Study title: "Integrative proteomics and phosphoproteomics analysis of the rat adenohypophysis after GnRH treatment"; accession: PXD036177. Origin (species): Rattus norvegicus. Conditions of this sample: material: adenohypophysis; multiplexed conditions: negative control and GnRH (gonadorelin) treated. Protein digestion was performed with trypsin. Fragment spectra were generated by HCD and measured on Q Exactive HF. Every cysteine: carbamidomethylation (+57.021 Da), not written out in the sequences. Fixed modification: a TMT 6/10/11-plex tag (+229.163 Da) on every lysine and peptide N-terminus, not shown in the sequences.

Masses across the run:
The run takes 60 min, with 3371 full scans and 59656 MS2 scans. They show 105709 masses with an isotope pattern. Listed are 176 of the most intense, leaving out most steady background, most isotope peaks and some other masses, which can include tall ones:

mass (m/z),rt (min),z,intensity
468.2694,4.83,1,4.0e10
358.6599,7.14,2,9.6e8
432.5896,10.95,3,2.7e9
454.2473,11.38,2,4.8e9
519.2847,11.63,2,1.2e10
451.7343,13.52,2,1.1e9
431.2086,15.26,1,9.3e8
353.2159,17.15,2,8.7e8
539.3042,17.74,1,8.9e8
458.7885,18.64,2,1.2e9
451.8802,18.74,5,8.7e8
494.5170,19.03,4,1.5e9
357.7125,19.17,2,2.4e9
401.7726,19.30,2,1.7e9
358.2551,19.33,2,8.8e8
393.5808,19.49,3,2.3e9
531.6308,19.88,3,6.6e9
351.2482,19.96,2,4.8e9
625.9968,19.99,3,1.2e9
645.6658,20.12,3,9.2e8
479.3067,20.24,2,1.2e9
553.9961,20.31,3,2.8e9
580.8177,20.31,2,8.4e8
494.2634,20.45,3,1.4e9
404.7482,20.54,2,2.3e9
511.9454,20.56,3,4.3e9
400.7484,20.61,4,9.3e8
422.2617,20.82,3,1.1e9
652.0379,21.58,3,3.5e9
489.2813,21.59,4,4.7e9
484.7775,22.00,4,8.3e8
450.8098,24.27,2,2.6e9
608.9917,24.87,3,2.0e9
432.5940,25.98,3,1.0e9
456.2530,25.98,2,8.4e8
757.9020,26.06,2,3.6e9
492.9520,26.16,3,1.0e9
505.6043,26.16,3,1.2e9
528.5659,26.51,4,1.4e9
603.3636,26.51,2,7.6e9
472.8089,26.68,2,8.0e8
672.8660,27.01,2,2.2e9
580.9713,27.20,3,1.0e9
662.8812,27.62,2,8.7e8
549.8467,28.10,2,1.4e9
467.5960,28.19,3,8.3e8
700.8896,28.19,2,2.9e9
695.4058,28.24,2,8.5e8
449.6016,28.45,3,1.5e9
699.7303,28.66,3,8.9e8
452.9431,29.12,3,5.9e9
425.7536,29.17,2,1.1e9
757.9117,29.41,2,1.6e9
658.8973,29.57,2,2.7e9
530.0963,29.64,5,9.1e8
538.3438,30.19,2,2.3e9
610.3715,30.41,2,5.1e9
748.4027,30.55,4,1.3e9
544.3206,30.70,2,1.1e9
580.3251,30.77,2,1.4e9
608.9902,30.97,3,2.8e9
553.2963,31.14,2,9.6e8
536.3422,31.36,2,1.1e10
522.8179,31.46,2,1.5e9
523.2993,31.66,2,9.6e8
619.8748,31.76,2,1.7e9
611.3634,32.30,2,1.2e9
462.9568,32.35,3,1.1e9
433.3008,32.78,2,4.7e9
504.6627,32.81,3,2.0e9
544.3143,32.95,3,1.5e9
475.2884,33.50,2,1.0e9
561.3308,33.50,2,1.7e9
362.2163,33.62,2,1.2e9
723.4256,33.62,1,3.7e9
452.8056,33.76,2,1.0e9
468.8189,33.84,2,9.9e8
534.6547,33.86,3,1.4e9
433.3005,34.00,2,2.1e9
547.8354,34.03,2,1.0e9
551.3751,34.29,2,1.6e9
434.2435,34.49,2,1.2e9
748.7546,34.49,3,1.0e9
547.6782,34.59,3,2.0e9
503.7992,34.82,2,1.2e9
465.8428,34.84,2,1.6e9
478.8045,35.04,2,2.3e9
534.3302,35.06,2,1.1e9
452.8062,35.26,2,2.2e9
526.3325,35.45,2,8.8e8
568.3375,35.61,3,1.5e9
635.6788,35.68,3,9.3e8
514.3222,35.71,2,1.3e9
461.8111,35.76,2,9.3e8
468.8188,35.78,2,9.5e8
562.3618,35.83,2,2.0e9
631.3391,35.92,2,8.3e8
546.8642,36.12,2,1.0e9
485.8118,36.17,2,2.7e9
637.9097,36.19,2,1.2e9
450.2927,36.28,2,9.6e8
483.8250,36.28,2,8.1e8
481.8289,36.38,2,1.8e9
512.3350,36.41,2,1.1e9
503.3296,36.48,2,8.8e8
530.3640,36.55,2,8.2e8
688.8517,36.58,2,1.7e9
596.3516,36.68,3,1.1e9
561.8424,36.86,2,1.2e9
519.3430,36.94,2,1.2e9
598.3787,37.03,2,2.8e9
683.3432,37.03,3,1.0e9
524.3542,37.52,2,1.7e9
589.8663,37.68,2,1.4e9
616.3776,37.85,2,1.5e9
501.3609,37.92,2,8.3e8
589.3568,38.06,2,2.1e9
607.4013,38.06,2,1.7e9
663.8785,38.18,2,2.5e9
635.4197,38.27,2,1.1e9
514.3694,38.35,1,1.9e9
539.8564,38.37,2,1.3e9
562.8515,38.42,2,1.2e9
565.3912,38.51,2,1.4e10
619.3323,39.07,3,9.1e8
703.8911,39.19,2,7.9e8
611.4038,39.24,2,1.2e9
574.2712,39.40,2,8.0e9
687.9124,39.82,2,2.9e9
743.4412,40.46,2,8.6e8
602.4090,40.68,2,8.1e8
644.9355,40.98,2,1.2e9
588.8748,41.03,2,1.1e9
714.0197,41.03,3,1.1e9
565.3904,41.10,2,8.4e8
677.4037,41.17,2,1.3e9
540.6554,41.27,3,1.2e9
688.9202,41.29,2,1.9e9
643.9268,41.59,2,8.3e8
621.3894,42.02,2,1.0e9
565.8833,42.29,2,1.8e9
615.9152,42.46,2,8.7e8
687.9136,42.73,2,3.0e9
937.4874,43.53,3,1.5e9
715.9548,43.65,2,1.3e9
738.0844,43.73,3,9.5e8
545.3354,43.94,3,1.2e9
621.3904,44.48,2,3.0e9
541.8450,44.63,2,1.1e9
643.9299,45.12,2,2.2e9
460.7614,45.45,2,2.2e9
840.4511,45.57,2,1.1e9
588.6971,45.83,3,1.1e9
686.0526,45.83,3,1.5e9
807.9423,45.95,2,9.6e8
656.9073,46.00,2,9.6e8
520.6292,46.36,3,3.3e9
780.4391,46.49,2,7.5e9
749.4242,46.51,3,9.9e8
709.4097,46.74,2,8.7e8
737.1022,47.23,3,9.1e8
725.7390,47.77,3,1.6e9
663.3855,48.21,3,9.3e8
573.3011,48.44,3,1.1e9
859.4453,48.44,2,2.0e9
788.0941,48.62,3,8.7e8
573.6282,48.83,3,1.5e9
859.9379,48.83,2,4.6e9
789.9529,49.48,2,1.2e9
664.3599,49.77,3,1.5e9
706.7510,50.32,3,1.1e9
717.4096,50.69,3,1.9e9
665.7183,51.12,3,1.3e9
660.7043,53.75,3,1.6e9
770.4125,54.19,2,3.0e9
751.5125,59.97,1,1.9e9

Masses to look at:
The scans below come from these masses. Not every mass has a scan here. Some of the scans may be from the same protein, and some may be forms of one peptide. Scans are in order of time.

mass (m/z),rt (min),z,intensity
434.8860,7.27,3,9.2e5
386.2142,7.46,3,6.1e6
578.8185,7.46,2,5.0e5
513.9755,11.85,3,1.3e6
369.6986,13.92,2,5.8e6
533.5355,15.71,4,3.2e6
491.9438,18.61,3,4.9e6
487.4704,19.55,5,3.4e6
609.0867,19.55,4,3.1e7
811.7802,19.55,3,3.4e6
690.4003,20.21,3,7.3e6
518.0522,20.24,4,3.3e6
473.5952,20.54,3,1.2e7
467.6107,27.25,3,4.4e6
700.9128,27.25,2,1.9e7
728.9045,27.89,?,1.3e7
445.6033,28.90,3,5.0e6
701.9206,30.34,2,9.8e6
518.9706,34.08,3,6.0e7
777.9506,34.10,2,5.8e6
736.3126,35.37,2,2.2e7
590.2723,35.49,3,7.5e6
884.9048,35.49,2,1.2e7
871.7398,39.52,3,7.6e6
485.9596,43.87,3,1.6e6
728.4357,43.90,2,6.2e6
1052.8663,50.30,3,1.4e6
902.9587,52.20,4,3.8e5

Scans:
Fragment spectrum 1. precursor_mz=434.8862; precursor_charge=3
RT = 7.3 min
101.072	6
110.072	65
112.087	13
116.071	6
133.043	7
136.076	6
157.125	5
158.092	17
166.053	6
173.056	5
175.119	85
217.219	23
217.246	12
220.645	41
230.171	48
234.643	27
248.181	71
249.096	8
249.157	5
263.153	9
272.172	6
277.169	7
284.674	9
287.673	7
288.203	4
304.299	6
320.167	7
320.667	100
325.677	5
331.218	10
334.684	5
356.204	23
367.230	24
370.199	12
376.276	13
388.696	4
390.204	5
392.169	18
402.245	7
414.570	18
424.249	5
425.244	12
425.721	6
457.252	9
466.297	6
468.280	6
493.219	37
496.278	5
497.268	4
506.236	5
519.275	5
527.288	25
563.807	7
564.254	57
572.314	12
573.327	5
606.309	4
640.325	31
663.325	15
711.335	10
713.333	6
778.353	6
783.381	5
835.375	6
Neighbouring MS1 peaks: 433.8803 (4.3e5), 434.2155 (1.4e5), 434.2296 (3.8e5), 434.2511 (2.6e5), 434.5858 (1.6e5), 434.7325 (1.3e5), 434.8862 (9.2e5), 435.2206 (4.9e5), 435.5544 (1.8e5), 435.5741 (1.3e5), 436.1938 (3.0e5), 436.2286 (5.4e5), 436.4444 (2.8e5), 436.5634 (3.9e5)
Annotation: 110.072 H immonium; 112.087 R-NH3 immonium; 133.043 C(cam) immonium; 158.092 y1-NH3; 173.056 int(GD); 175.119 y1; 230.171 cleaved tag; 234.643 b2++; 263.153 b3++; 320.667 b4++; 331.218 b1; 370.199 b5++; 392.169 y3; 468.280 b2; 493.219 y4; 564.254 y5; 640.325 b4; 663.325 y6; 778.353 y7; 835.375 y8
Candidates, best first:
1) THGDVATGCR (confidence 0.99)
Source protein: Laminin subunit beta 3 (Lamb3, A0ABK0LR79)

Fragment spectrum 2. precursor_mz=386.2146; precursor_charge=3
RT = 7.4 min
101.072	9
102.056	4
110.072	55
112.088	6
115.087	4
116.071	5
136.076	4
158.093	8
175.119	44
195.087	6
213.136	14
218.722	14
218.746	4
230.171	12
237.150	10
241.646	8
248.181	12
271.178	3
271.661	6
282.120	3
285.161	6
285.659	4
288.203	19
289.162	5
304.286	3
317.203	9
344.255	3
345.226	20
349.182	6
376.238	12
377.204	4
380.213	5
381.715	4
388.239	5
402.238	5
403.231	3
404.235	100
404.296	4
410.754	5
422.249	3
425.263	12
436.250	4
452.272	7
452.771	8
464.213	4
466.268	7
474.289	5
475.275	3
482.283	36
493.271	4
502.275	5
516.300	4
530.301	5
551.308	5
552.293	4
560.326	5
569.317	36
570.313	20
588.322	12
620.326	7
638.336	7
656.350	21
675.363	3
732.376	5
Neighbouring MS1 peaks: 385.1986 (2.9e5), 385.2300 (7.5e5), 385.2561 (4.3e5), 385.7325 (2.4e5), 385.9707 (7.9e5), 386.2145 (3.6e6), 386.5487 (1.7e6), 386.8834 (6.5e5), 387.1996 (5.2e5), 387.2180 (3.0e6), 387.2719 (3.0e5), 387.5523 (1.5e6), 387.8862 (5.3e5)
Annotation: 110.072 H immonium; 112.088 R-NH3 immonium; 158.093 y1-NH3; 175.119 y1; 195.087 int(GH); 213.136 y3++; 230.171 cleaved tag; 241.646 y4++; 271.178 y2-NH3; 282.120 int(SGH); 285.161 y5++; 288.203 y2; 317.203 b1; 376.238 a2; 377.204 y7++; 380.213 prec-H2O+++; 404.235 b2; 425.263 y3; 482.283 y4; 551.308 y5-H2O; 552.293 y5-NH3; 560.326 a4; 569.317 y5; 570.313 b4-H2O; 588.322 b4; 638.336 y6-H2O; 656.350 y6; 732.376 b6
Candidates, best first:
1) SSPSSGHLR (confidence 0.99)
Source protein: Coiled-coil domain-containing protein 91 (Ccdc91, Q6AY97)

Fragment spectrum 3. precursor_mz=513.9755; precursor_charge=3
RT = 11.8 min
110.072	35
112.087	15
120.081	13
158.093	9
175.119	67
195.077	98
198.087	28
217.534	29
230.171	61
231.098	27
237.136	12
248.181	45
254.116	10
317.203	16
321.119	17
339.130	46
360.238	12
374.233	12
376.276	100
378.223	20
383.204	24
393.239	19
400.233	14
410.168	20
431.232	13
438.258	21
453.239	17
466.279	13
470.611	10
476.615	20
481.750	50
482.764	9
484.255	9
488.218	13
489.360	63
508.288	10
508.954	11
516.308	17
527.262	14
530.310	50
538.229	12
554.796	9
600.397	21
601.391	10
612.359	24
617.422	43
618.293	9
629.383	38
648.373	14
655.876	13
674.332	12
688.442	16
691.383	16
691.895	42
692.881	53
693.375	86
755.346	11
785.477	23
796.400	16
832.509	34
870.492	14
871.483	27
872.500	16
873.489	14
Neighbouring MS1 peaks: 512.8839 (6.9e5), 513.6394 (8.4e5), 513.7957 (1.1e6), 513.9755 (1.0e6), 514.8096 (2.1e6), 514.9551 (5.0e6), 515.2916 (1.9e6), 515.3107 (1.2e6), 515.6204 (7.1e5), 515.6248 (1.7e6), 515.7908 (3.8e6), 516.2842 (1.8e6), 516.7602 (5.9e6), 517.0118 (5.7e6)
Annotation: 112.087 R-NH3 immonium; 230.171 cleaved tag; 317.203 b1; 376.276 y1; 378.223 b5++; 393.239 y6++; 612.359 y10++; 785.477 y6
Candidates, best first:
1) SPANRPPASGK (confidence 0.35)
Source protein: Proline rich 36 (Prr36, D3ZUH5), if the peptide is right

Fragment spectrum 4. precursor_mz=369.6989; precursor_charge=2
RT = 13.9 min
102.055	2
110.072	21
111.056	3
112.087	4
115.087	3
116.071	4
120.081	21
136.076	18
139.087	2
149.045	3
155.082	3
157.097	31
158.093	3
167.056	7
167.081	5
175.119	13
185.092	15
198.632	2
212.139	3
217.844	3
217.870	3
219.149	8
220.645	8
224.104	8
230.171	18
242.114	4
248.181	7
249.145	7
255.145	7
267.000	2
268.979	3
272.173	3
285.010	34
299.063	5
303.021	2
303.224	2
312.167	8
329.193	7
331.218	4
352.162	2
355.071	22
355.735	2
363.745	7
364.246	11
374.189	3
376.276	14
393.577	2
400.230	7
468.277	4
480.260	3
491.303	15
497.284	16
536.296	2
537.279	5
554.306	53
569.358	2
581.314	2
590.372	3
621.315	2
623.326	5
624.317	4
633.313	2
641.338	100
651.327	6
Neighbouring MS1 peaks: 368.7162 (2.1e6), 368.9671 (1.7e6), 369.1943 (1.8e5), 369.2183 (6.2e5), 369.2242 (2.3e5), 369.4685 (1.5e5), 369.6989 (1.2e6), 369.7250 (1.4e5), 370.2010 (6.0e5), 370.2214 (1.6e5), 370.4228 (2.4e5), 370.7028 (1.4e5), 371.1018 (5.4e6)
Annotation: nothing assigned
Candidates, best first: not identified

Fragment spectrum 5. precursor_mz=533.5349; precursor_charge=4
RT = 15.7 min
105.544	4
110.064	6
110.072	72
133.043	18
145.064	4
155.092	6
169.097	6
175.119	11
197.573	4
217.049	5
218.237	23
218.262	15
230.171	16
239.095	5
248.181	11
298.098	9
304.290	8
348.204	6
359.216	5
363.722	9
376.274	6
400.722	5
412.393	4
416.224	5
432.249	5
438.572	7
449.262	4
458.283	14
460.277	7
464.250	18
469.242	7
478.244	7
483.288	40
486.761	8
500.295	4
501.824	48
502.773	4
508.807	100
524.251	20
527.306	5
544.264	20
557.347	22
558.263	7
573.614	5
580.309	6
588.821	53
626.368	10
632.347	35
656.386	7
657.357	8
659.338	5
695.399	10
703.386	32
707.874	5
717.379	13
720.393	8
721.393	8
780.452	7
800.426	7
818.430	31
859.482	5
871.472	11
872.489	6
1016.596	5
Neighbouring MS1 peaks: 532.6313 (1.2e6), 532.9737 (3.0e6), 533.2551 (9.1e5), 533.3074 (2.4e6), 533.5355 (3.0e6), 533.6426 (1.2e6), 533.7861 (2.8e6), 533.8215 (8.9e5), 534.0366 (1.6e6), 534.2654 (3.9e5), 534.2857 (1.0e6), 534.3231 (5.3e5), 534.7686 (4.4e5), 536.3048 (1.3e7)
Annotation: 110.072 H immonium; 133.043 C(cam) immonium; 175.119 y1; 230.171 cleaved tag; 298.098 int(HC); 359.216 b1; 438.572 y10+++; 458.283 b2; 460.277 y7++; 469.242 b6-H2O++; 478.244 b6++; 500.295 y8-NH3++; 508.807 y8++; 557.347 b3; 558.263 b7++; 580.309 y9-NH3++; 588.821 y9++; 657.357 y10++; 707.874 y11++; 717.379 b4; 800.426 b5-H2O; 818.430 b5; 1016.596 y8
Candidates, best first:
1) EVVCTHCPTGTAGKR (confidence 0.99)
Source protein: Laminin subunit gamma-1 (Lamc1, F1MAA7)

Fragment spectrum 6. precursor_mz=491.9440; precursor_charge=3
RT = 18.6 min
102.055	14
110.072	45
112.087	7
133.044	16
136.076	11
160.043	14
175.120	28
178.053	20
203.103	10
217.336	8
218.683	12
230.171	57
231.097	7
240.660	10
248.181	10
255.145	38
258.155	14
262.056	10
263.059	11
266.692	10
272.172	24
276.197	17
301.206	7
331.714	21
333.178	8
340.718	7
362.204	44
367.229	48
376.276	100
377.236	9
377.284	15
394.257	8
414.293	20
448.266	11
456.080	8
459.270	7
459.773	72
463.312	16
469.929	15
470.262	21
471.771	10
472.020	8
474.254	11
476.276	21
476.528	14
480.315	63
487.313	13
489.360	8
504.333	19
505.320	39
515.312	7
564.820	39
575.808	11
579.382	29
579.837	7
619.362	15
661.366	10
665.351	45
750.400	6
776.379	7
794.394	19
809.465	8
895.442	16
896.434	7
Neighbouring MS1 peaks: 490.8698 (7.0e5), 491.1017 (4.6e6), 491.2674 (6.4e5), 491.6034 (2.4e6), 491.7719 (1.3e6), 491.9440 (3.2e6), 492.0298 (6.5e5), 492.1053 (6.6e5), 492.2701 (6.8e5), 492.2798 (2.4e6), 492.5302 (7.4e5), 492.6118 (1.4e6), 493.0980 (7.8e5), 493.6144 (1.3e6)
Annotation: 102.055 E immonium; 110.072 H immonium; 133.044 C(cam) immonium; 230.171 cleaved tag; 240.660 b2++; 331.714 b4-H2O++; 333.178 y3++; 340.718 b4++; 367.229 b1; 376.276 y1; 480.315 b2; 487.313 y2-H2O; 505.320 y2; 579.382 b3; 665.351 y3; 776.379 y4-H2O; 794.394 y4; 809.465 b5; 895.442 y5
Candidates, best first:
1) HLVTECEK (confidence 0.99)
Source protein: Cullin-9 (Cul9, A0A0G2K652)

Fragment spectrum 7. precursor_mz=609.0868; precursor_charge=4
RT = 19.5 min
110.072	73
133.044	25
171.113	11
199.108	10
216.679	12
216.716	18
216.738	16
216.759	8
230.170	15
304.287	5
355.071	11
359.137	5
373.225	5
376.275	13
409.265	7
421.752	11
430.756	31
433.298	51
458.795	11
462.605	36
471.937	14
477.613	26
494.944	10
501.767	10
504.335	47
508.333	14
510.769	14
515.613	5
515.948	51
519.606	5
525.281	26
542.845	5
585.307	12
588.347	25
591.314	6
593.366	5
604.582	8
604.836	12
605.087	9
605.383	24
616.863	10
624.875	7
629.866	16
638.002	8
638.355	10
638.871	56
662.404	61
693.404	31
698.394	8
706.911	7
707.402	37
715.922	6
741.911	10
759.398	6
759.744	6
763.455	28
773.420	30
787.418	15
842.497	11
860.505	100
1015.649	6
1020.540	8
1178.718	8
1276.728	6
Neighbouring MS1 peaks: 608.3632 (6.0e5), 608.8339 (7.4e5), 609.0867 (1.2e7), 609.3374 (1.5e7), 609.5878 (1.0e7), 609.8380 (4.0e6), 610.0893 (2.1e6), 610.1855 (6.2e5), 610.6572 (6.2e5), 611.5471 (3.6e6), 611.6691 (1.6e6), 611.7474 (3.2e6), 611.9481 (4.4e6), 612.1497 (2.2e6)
Annotation: 110.072 H immonium; 133.044 C(cam) immonium; 171.113 int(PT-CO); 199.108 int(PT); 230.170 cleaved tag; 359.137 int(CPT); 373.225 y6-H2O++; 376.275 y1; 409.265 b3++; 421.752 y7-H2O++; 430.756 y7++; 433.298 y2; 458.795 b4++; 471.937 b8+++; 501.767 y8-H2O++; 504.335 y3; 508.333 b5++; 510.769 y8++; 525.281 b9+++; 588.347 b6++; 591.314 b11+++; 604.582 prec-H2O++++; 604.836 prec-NH3++++; 605.087 prec-NH3++++ isotope; 605.383 y4; 629.866 b7-H2O++; 638.871 b7++; 662.404 y5; 698.394 b8-H2O++; 707.402 b8++; 763.455 y6; 787.418 b9++; 842.497 y7-H2O; 860.505 y7; 1015.649 b5; 1020.540 y8; 1276.728 b7
Candidates, best first:
1) TKEVVCTHCPTGTAGK (confidence 0.99)
Source protein: Laminin subunit gamma-1 (Lamc1, F1MAA7)

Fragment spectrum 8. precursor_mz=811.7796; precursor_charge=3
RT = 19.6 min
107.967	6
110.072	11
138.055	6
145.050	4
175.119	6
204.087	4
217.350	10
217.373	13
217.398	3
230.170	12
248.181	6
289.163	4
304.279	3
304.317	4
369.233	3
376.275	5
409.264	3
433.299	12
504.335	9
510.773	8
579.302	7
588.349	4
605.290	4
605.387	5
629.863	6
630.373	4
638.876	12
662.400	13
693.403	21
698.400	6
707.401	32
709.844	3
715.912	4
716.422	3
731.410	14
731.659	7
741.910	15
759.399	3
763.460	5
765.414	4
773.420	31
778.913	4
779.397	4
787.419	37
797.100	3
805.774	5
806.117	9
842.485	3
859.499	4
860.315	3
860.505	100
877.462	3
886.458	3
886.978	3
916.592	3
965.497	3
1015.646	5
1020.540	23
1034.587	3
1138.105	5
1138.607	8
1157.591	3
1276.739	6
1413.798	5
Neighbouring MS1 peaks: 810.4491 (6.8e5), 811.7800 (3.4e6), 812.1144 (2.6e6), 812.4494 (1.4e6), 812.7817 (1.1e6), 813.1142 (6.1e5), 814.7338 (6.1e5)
Same neutral mass as scan 7, in a different charge state and at about the same time. The peaks in common include scan 7's y2, y3, y4, y5, y6, y7, y8 and y8++.
Annotation: 110.072 H immonium; 230.170 cleaved tag; 376.275 y1; 409.264 b3++; 433.299 y2; 504.335 y3; 510.773 y8++; 579.302 y9++; 588.349 b6++; 605.387 y4; 629.863 b7-H2O++; 638.876 b7++; 662.400 y5; 698.400 b8-H2O++; 707.401 b8++; 709.844 y11++; 763.460 y6; 778.913 b9-NH3++; 787.419 b9++; 805.774 prec-H2O+++; 806.117 prec-NH3+++; 842.485 y7-H2O; 860.505 y7; 877.462 b11-H2O++; 886.458 b11++; 916.592 b4; 965.497 b13++; 1015.646 b5; 1020.540 y8; 1157.591 y9; 1276.739 b7; 1413.798 b8
Candidates, best first:
1) TKEVVCTHCPTGTAGK (confidence 0.99)
Source protein: Laminin subunit gamma-1 (Lamc1, F1MAA7)

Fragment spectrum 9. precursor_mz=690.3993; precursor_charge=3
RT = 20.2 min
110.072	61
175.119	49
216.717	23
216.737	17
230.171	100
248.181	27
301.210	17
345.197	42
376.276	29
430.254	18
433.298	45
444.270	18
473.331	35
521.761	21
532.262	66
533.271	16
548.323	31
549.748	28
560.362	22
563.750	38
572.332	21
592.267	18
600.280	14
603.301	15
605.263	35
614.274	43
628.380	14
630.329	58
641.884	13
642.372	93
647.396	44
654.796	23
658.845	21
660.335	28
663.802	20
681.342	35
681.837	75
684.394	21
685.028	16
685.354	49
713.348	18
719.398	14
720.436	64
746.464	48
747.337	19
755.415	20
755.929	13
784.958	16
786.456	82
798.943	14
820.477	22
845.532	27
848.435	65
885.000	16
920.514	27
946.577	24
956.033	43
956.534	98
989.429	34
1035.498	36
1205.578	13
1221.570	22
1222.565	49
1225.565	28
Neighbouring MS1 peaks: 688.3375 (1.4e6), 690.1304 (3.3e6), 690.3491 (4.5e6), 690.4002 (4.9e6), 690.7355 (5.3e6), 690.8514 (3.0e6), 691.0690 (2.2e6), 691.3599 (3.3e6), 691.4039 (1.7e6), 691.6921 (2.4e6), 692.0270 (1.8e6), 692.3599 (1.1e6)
Annotation: 230.171 cleaved tag; 301.210 b1; 376.276 y1; 430.254 b2; 473.331 y2; 560.362 y3; 630.329 b4; 642.372 b9++; 684.394 prec-H2O+++; 720.436 y10++; 755.415 b11++; 784.958 y11++; 786.456 y5; 798.943 b12++; 820.477 y12++; 885.000 y13++
Candidates, best first:
1) AEAEPAGAKPESPK (confidence 0.99)
Source protein: Cullin-9 (Cul9, A0A0G2K652)

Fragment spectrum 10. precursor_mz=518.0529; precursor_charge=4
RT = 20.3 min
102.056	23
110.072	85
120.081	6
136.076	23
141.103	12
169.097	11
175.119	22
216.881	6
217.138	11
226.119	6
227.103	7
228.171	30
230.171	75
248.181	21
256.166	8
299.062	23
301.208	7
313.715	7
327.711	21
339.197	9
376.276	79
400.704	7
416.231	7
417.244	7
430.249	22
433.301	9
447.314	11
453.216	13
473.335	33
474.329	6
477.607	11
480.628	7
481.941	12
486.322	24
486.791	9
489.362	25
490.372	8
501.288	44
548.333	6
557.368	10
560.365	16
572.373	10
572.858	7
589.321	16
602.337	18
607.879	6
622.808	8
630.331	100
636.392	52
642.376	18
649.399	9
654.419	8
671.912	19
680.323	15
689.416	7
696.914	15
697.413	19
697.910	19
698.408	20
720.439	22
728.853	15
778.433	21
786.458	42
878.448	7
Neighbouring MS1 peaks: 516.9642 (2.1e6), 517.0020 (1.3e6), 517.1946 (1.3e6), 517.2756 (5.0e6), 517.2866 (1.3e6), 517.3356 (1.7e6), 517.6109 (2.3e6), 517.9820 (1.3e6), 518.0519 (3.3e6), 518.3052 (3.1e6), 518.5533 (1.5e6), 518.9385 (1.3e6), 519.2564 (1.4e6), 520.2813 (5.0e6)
Same neutral mass as scan 9, at another charge and at about the same time. The peaks in common include scan 9's b2, b4, b9++, y1, y2, y3, y5 and y10++.
Annotation: 102.056 E immonium; 226.119 int(PAG); 230.171 cleaved tag; 301.208 b1; 376.276 y1; 430.249 b2; 473.335 y2; 480.628 y10+++; 486.322 int(GAK); 501.288 b3; 560.365 y3; 602.337 a4; 607.879 y7++; 630.331 b4; 636.392 y8++; 642.376 b9++; 654.419 int(PAGAK); 671.912 y9++; 689.416 y4; 720.439 y10++; 786.458 y5
Candidates, best first:
1) AEAEPAGAKPESPK (confidence 0.99)
Source protein: Cullin-9 (Cul9, A0A0G2K652)

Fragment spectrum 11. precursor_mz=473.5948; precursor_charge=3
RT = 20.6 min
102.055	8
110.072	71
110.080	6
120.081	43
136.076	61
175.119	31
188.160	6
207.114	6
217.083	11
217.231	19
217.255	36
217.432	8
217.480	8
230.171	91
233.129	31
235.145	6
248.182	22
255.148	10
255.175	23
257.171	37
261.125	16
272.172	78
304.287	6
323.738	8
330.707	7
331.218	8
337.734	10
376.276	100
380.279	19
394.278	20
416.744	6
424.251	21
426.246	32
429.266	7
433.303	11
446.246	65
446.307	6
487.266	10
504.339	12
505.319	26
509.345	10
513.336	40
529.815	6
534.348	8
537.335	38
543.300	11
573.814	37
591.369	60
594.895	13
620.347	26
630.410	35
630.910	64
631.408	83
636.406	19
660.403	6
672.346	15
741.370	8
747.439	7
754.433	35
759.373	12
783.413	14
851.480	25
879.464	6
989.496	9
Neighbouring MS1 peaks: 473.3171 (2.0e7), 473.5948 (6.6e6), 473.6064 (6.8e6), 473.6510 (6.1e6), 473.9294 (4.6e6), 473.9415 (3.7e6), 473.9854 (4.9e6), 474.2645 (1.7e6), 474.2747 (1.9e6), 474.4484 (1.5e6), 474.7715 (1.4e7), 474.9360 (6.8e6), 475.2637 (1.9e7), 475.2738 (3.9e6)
Annotation: 102.055 E immonium; 110.072 H immonium; 120.081 F immonium; 230.171 cleaved tag; 257.171 y2++; 330.707 y3++; 331.218 b1; 376.276 y1; 446.246 b2; 487.266 y6++; 513.336 y2; 543.300 b3; 660.403 y3; 672.346 b4; 741.370 b5-H2O; 747.439 y4; 759.373 b5
Candidates, best first:
1) TDPESFHK (confidence 0.99)
Source protein: NBAS subunit of NRZ tethering complex (Nbas, F1M0U5)

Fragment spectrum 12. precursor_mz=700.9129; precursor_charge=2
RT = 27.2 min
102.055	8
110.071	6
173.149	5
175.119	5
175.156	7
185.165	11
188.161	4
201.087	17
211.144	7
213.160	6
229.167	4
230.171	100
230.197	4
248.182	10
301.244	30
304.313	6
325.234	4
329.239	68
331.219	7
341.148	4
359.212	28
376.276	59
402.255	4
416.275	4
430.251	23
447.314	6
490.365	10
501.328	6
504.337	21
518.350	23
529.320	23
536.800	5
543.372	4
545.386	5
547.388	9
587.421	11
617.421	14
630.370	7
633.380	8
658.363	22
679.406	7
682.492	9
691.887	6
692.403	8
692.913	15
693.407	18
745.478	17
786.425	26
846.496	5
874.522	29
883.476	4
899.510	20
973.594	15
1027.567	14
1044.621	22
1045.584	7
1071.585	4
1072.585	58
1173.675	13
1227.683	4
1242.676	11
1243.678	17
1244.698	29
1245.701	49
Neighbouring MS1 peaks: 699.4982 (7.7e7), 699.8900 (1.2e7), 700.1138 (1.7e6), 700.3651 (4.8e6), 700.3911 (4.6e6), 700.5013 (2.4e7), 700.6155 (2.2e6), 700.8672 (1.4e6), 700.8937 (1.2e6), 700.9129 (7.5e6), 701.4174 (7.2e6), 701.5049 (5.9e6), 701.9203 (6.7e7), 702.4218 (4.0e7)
Annotation: 102.055 E immonium; 230.171 cleaved tag; 301.244 a1; 329.239 b1; 341.148 int(PEN); 376.276 y1; 447.314 y2; 501.328 y3-NH3; 518.350 y3; 536.800 y8++; 633.380 y4; 692.403 prec-NH3++; 846.496 y6; 883.476 b6; 1072.585 y8
Candidates, best first:
1) VPENVDAAK (confidence 0.99)
Source protein: NBAS subunit of NRZ tethering complex (Nbas, F1M0U5)

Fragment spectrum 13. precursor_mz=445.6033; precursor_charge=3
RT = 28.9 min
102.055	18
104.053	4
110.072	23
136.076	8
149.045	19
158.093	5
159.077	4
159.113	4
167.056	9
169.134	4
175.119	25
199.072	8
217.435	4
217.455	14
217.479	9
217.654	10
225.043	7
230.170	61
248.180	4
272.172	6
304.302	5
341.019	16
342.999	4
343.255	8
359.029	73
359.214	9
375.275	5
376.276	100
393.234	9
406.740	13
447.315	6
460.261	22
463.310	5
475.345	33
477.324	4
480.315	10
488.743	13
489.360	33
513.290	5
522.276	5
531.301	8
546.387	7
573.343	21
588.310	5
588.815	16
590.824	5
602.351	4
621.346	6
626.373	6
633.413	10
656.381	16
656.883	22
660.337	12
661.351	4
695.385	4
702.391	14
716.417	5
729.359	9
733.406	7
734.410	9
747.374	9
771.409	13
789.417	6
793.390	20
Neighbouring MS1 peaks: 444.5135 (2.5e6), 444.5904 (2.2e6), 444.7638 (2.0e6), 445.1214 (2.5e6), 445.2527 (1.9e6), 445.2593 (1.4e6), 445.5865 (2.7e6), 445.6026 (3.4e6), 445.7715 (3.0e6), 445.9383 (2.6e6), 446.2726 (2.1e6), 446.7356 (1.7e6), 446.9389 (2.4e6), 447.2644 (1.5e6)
Annotation: 102.055 E immonium; 230.170 cleaved tag; 359.214 b1; 376.276 y1; 460.261 b2; 475.345 y2; 546.387 y3; 573.343 b3; 633.413 y4; 702.391 b4; 771.409 b5-H2O; 789.417 b5
Candidates, best first:
1) ETLESAVK (confidence 0.99)
Source protein: Coiled-coil domain-containing protein 91 (Ccdc91, Q6AY97)

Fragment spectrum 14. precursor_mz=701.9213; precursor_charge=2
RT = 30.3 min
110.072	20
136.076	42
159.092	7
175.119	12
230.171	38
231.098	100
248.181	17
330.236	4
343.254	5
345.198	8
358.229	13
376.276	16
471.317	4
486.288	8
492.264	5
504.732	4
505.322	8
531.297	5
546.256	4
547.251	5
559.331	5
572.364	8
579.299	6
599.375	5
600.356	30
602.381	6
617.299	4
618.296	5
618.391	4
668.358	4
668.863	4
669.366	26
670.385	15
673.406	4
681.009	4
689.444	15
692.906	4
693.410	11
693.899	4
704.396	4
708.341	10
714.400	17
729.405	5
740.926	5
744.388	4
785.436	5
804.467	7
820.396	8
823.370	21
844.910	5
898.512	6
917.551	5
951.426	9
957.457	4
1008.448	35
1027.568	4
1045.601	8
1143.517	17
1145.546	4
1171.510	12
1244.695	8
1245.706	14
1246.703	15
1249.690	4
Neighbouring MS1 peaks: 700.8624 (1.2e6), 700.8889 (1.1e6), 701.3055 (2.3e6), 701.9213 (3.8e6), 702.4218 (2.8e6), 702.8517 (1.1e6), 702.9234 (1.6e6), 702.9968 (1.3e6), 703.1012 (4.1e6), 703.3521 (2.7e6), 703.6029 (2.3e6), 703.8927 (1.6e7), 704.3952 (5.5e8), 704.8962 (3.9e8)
Annotation: 230.171 cleaved tag; 330.236 a1; 358.229 b1; 376.276 y1; 486.288 b2; 505.322 y2; 599.375 b3; 618.391 y3; 689.444 y4; 692.906 prec-H2O++; 693.410 prec-NH3++; 714.400 b4; 785.436 b5; 804.467 y5; 898.512 b6; 917.551 y6; 1027.568 b7; 1045.601 y7
Candidates, best first:
1) QQLDAIEK (confidence 0.99)
Source protein: Coiled-coil domain-containing protein 91 (Ccdc91, Q6AY97)

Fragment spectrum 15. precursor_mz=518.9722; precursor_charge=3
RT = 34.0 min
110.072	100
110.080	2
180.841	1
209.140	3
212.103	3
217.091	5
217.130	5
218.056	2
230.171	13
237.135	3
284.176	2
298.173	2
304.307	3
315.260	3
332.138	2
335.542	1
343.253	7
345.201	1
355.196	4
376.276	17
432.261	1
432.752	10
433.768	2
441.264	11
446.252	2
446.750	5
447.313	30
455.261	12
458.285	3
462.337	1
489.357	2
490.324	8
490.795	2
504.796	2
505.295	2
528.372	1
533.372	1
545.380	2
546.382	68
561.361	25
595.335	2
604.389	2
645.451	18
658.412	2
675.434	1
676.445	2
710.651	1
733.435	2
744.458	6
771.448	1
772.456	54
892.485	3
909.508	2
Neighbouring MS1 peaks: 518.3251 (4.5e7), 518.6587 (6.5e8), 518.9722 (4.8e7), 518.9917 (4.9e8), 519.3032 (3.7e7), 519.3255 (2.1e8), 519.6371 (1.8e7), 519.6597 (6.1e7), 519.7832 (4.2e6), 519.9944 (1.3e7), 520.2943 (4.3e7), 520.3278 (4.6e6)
Annotation: 110.072 H immonium; 230.171 cleaved tag; 298.173 b3++; 345.201 b1; 355.196 b4++; 376.276 y1; 458.285 b2; 489.357 y2; 595.335 b3; 604.389 y3; 733.435 y4
Candidates, best first:
1) DIHNLEDIK (confidence 0.85)
Source protein: Laminin subunit gamma-1 (Lamc1, F1MAA7)
Probably co-isolated: IFAPNHVVAK (3+, m/z 518.66): 447.313 y2; 490.324 b2; 546.382 y3; 561.361 b3; 645.451 y4; 658.412 b4; 772.456 b5

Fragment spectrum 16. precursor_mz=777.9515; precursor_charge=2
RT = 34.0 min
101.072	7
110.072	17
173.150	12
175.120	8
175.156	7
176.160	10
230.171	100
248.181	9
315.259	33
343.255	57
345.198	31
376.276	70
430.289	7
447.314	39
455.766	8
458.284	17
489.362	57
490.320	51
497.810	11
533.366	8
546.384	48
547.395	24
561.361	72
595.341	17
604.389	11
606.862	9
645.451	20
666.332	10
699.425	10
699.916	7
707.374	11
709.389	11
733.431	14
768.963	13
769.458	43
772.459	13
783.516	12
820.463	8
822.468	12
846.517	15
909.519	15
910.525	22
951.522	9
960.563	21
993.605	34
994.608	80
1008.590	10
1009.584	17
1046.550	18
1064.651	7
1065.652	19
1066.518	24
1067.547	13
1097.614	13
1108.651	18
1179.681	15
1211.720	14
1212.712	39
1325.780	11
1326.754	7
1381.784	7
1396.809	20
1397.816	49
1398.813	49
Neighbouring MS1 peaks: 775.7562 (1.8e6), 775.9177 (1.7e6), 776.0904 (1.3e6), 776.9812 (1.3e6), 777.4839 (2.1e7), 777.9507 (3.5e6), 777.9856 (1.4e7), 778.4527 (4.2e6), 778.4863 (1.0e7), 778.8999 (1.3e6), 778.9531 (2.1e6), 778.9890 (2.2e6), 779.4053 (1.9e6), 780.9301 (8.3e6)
The same neutral mass as scan 15, at another charge and at about the same time. The peaks in common include scan 15's b1, b2, b3, y1, y2, y3 and y4.
Annotation: 110.072 H immonium; 230.171 cleaved tag; 345.198 b1; 376.276 y1; 430.289 a2; 458.284 b2; 489.362 y2; 595.341 b3; 604.389 y3; 709.389 b4; 733.431 y4; 822.468 b5; 846.517 y5; 951.522 b6; 960.563 y6; 1097.614 y7
Candidates, best first:
1) DIHNLEDIK (confidence 0.99)
Source protein: Laminin subunit gamma-1 (Lamc1, F1MAA7)
Probably co-isolated: IFAPNHVVAK (2+, m/z 777.48): 447.314 y2; 546.384 y3; 561.361 b3; 645.451 y4; 772.459 b5; 909.519 b6; 993.605 y7; 1008.590 b7; 1064.651 y8; 1211.720 y9

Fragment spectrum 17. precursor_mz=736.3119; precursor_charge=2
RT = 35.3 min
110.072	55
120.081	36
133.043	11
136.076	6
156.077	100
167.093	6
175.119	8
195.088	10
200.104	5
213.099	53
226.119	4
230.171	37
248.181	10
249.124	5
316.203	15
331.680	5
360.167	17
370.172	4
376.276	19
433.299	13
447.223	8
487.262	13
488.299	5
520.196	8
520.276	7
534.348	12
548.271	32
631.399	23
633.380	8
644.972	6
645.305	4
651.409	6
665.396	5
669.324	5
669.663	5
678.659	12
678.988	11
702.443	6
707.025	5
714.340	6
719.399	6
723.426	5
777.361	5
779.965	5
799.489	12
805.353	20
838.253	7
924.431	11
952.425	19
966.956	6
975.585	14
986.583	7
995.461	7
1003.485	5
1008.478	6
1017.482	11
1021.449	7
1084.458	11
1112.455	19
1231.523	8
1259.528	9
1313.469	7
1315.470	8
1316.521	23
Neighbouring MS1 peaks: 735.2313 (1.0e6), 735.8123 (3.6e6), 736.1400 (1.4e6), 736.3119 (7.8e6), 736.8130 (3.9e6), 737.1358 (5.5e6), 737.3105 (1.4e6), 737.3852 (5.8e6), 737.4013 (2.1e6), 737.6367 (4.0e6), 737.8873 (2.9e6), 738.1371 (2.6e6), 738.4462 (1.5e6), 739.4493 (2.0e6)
Annotation: 110.072 H immonium; 120.081 F immonium; 133.043 C(cam) immonium; 156.077 y1; 195.088 y2-H2O; 213.099 y2; 230.171 cleaved tag; 360.167 y3; 447.223 b2; 520.196 y4; 520.276 a3; 548.271 b3; 777.361 a5; 805.353 b5; 924.431 a6; 952.425 b6; 1084.458 a7; 1112.455 b7; 1231.523 a8; 1259.528 b8
Candidates, best first:
1) GCTPCFCFGH (confidence 0.99)
Source protein: Laminin subunit gamma-1 (Lamc1, F1MAA7)

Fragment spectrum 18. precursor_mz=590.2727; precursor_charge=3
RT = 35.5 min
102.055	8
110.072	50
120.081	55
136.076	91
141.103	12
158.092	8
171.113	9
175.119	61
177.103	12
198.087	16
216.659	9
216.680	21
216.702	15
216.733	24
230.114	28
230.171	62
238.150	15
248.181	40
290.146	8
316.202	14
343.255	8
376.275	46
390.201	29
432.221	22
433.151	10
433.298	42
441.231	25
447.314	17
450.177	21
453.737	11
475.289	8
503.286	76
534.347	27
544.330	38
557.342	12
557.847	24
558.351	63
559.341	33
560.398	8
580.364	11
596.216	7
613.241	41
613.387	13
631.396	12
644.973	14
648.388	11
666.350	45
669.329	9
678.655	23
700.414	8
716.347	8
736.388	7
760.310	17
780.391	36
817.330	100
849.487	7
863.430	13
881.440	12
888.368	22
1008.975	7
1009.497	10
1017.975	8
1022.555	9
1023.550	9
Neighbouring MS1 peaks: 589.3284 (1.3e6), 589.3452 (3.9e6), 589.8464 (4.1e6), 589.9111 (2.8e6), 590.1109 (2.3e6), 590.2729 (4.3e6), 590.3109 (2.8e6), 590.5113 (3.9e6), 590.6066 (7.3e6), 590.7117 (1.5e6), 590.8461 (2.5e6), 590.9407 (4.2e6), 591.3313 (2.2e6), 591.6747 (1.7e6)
Annotation: 120.081 F immonium; 136.076 Y immonium; 158.092 y1-NH3; 175.119 y1; 230.114 int(TAG); 230.171 cleaved tag; 290.146 y2; 390.201 b1; 433.151 y3-NH3; 450.177 y3; 475.289 a2; 503.286 b2; 596.216 y4-NH3; 613.241 y4; 666.350 b3; 760.310 y5; 780.391 b4; 817.330 y6; 863.430 b5-H2O; 881.440 b5; 888.368 y7; 1009.497 b7
Candidates, best first:
1) CIYNTAGFYCDR (confidence 0.99)
Source protein: Laminin subunit gamma-1 (Lamc1, F1MAA7)

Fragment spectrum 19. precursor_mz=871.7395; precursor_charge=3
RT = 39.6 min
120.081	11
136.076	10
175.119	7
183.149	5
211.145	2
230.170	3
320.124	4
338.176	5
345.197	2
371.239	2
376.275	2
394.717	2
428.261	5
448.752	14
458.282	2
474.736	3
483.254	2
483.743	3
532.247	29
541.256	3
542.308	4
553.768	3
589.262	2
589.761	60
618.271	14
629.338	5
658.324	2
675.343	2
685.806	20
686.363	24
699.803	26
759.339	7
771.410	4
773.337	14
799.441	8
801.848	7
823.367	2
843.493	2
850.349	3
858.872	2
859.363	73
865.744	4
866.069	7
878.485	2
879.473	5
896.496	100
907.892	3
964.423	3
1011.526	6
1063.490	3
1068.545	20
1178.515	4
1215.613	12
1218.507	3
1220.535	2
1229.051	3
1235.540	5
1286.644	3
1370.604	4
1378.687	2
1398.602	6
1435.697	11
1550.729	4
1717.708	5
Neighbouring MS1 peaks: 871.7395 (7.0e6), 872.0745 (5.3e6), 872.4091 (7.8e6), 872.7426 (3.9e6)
Annotation: 120.081 F immonium; 136.076 Y immonium; 175.119 y1; 183.149 int(PL-CO); 211.145 int(PL); 230.170 cleaved tag; 320.124 int(FGD); 338.176 b3++; 371.239 y3; 394.717 b4++; 428.261 y4; 448.752 y9++; 474.736 b5++; 532.247 b6++; 542.308 y5; 589.761 b7++; 618.271 b8++; 629.338 y6; 658.324 b3-NH3; 675.343 b3; 686.363 y7; 699.803 b9++; 771.410 b4-NH3; 773.337 b10++; 799.441 y8; 801.848 b11++; 850.349 b12-H2O++; 859.363 b12++; 865.744 prec-H2O+++; 866.069 prec-NH3+++; 878.485 y9-H2O; 879.473 y9-NH3; 896.496 y9; 907.892 b13++; 964.423 b14++; 1011.526 y10; 1063.490 b6; 1068.545 y11; 1178.515 b7; 1215.613 y12; 1218.507 b8-NH3; 1235.540 b8; 1370.604 a9; 1378.687 y13; 1398.602 b9; 1435.697 y14; 1550.729 y15; 1717.708 b12
Candidates, best first:
1) RCELCDDGYFGDPLGSNGPVR (confidence 0.99)
Source protein: Laminin subunit gamma-1 (Lamc1, F1MAA7)

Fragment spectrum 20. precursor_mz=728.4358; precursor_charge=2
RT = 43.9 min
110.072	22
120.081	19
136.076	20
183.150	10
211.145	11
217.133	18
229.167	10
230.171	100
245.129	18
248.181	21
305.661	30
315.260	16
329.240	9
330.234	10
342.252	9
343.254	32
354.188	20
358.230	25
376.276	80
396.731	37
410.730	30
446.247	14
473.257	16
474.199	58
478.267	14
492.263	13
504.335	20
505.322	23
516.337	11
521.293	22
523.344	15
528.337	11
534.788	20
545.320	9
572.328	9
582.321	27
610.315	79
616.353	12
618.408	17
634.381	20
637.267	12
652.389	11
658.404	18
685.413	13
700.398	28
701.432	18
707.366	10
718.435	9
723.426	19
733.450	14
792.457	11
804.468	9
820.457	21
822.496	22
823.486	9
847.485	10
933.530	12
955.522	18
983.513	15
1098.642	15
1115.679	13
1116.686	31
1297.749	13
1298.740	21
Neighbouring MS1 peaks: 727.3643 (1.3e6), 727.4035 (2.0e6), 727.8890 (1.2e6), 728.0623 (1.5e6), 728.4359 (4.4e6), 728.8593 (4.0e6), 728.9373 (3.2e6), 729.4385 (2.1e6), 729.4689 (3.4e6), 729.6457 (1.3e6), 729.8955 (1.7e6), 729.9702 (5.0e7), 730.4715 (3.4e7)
Annotation: 120.081 F immonium; 136.076 Y immonium; 230.171 cleaved tag; 330.234 a1; 358.230 b1; 376.276 y1; 521.293 b2; 523.344 y2; 634.381 b3; 652.389 y3; 723.426 y4; 733.450 b4; 822.496 y5; 933.530 b6; 1098.642 y7
Candidates, best first:
1) QYIVAEFK (confidence 0.99)
Source protein: Tripartite motif-containing protein 26 (Trim26, P62603)

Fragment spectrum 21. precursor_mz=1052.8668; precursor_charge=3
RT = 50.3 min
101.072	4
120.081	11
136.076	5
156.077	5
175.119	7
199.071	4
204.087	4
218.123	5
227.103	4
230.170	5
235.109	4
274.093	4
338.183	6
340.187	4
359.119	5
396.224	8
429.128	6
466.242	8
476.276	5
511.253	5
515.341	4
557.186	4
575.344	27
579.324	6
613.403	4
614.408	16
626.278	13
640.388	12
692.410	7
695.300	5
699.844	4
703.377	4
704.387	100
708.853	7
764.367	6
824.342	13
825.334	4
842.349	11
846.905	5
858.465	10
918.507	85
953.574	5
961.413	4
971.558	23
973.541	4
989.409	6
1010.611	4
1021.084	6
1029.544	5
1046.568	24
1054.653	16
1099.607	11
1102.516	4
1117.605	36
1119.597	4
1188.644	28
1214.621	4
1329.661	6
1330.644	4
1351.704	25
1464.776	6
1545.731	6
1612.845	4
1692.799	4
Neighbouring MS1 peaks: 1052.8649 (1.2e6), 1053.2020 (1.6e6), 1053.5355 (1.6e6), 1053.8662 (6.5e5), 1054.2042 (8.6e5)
Annotation: 101.072 Q immonium; 120.081 F immonium; 136.076 Y immonium; 175.119 y1; 227.103 int(EP); 230.170 cleaved tag; 235.109 int(YA); 338.183 y2; 340.187 int(PEL); 359.119 int(QDD); 396.224 int(PGLQ); 466.242 y3; 476.276 b2; 511.253 int(PGLQD); 575.344 b3; 579.324 y4; 626.278 int(PGLQDD); 640.388 b4-CH4SO; 692.410 y5; 704.387 b4; 858.465 b6; 918.507 y7; 971.558 b7; 1029.544 y8-NH3; 1046.568 y8; 1099.607 b8; 1117.605 y9; 1188.644 y10; 1214.621 b9; 1329.661 b10; 1351.704 y11; 1464.776 y12; 1545.731 b12; 1692.799 b13
Candidates, best first:
1) M[Oxidation]VVEPGLQDDSEFLYAAQPELLQYR (confidence 0.99)
Source protein: NBAS subunit of NRZ tethering complex (Nbas, F1M0U5)

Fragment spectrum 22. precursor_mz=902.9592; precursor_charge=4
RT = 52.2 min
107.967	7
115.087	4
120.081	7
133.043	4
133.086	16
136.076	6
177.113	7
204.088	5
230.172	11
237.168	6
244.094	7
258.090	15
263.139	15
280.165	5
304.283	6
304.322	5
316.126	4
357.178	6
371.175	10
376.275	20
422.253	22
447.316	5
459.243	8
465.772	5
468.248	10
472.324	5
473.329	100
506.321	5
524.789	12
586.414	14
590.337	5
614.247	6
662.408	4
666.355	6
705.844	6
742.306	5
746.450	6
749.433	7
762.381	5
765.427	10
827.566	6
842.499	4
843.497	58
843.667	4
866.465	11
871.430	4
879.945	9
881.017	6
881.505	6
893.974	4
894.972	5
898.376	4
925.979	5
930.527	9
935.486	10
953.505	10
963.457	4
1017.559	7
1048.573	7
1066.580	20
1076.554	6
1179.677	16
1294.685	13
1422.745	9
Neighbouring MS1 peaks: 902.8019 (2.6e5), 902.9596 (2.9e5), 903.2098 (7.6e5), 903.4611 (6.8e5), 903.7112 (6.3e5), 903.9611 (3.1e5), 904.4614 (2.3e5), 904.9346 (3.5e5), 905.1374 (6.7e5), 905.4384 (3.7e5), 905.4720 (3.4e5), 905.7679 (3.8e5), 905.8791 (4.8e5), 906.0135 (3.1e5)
Annotation: 133.043 C(cam) immonium; 136.076 Y immonium; 230.172 cleaved tag; 237.168 y2++; 244.094 int(DQ); 258.090 int(PC); 316.126 int(NNS); 357.178 int(LDQ); 371.175 int(PCL); 376.275 y1; 422.253 y5++; 465.772 y6++; 473.329 y2; 506.321 b2; 586.414 y3; 666.355 b3; 746.450 y4; 765.427 b4; 843.497 y5; 866.465 b5; 871.430 y15-NH3++; 879.945 y15++; 930.527 y6; 935.486 b6-H2O; 953.505 b6; 1017.559 y7; 1048.573 b7-H2O; 1066.580 b7; 1179.677 b8; 1294.685 b9; 1422.745 b10
Candidates, best first:
1) YLCVTSLLDQLNNSPESGAGDQSSPCLPK (confidence 0.99)
Source protein: Cullin-9 (Cul9, A0A0G2K652)

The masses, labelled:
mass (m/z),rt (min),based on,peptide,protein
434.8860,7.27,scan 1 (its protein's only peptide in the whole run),THGDVATGCR,Lamb3 (rests on one peptide)
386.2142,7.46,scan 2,SSPSSGHLR,Ccdc91
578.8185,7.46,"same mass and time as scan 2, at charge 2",SSPSSGHLR,Ccdc91
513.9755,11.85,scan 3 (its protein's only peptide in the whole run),SPANRPPASGK (only a guess),"Prr36, if the peptide is right (rests on one peptide)"
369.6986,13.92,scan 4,unknown,-
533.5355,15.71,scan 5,EVVCTHCPTGTAGKR,Lamc1
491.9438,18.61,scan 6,HLVTECEK,Cul9
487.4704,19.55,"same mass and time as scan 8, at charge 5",TKEVVCTHCPTGTAGK,Lamc1
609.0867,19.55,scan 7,TKEVVCTHCPTGTAGK,Lamc1
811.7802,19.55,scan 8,TKEVVCTHCPTGTAGK,Lamc1
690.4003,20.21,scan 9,AEAEPAGAKPESPK,Cul9
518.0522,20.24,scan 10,AEAEPAGAKPESPK,Cul9
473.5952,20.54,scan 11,TDPESFHK,Nbas
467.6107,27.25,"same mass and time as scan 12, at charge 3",VPENVDAAK,Nbas
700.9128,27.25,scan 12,VPENVDAAK,Nbas
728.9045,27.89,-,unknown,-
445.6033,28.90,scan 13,ETLESAVK,Ccdc91
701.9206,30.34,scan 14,QQLDAIEK,Ccdc91
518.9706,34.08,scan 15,DIHNLEDIK,Lamc1
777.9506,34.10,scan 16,DIHNLEDIK,Lamc1
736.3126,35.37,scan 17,GCTPCFCFGH,Lamc1
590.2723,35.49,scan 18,CIYNTAGFYCDR,Lamc1
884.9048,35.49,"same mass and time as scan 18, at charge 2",CIYNTAGFYCDR,Lamc1
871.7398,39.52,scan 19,RCELCDDGYFGDPLGSNGPVR,Lamc1
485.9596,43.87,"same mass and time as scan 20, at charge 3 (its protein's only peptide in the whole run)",QYIVAEFK,Trim26 (rests on one peptide)
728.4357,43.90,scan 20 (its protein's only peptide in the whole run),QYIVAEFK,Trim26 (rests on one peptide)
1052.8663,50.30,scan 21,M[Oxidation]VVEPGLQDDSEFLYAAQPELLQYR,Nbas
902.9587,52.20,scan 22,YLCVTSLLDQLNNSPESGAGDQSSPCLPK,Cul9

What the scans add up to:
- Scans 2, 13 and 14: 3 peptides of Coiled-coil domain-containing protein 91 (Ccdc91, Q6AY97). These scans cover residues 56-64, 228-235 and 302-309 of its 442 residues.
- Scans 5, 7, 8, 15, 16, 17, 18 and 19: 6 peptides of Laminin subunit gamma-1 (Lamc1, F1MAA7). These scans cover residues 489-498, 785-821, 850-861 and 1583-1591 of its 1607 residues.
- Scans 6, 9, 10 and 22: 3 peptides of Cullin-9 (Cul9, A0A0G2K652). These scans cover residues 263-291, 613-626 and 1095-1102 of its 2541 residues.
- Scans 11, 12 and 21: 3 peptides of NBAS subunit of NRZ tethering complex (Nbas, F1M0U5). These scans cover residues 626-634, 843-867 and 1756-1763 of its 2393 residues.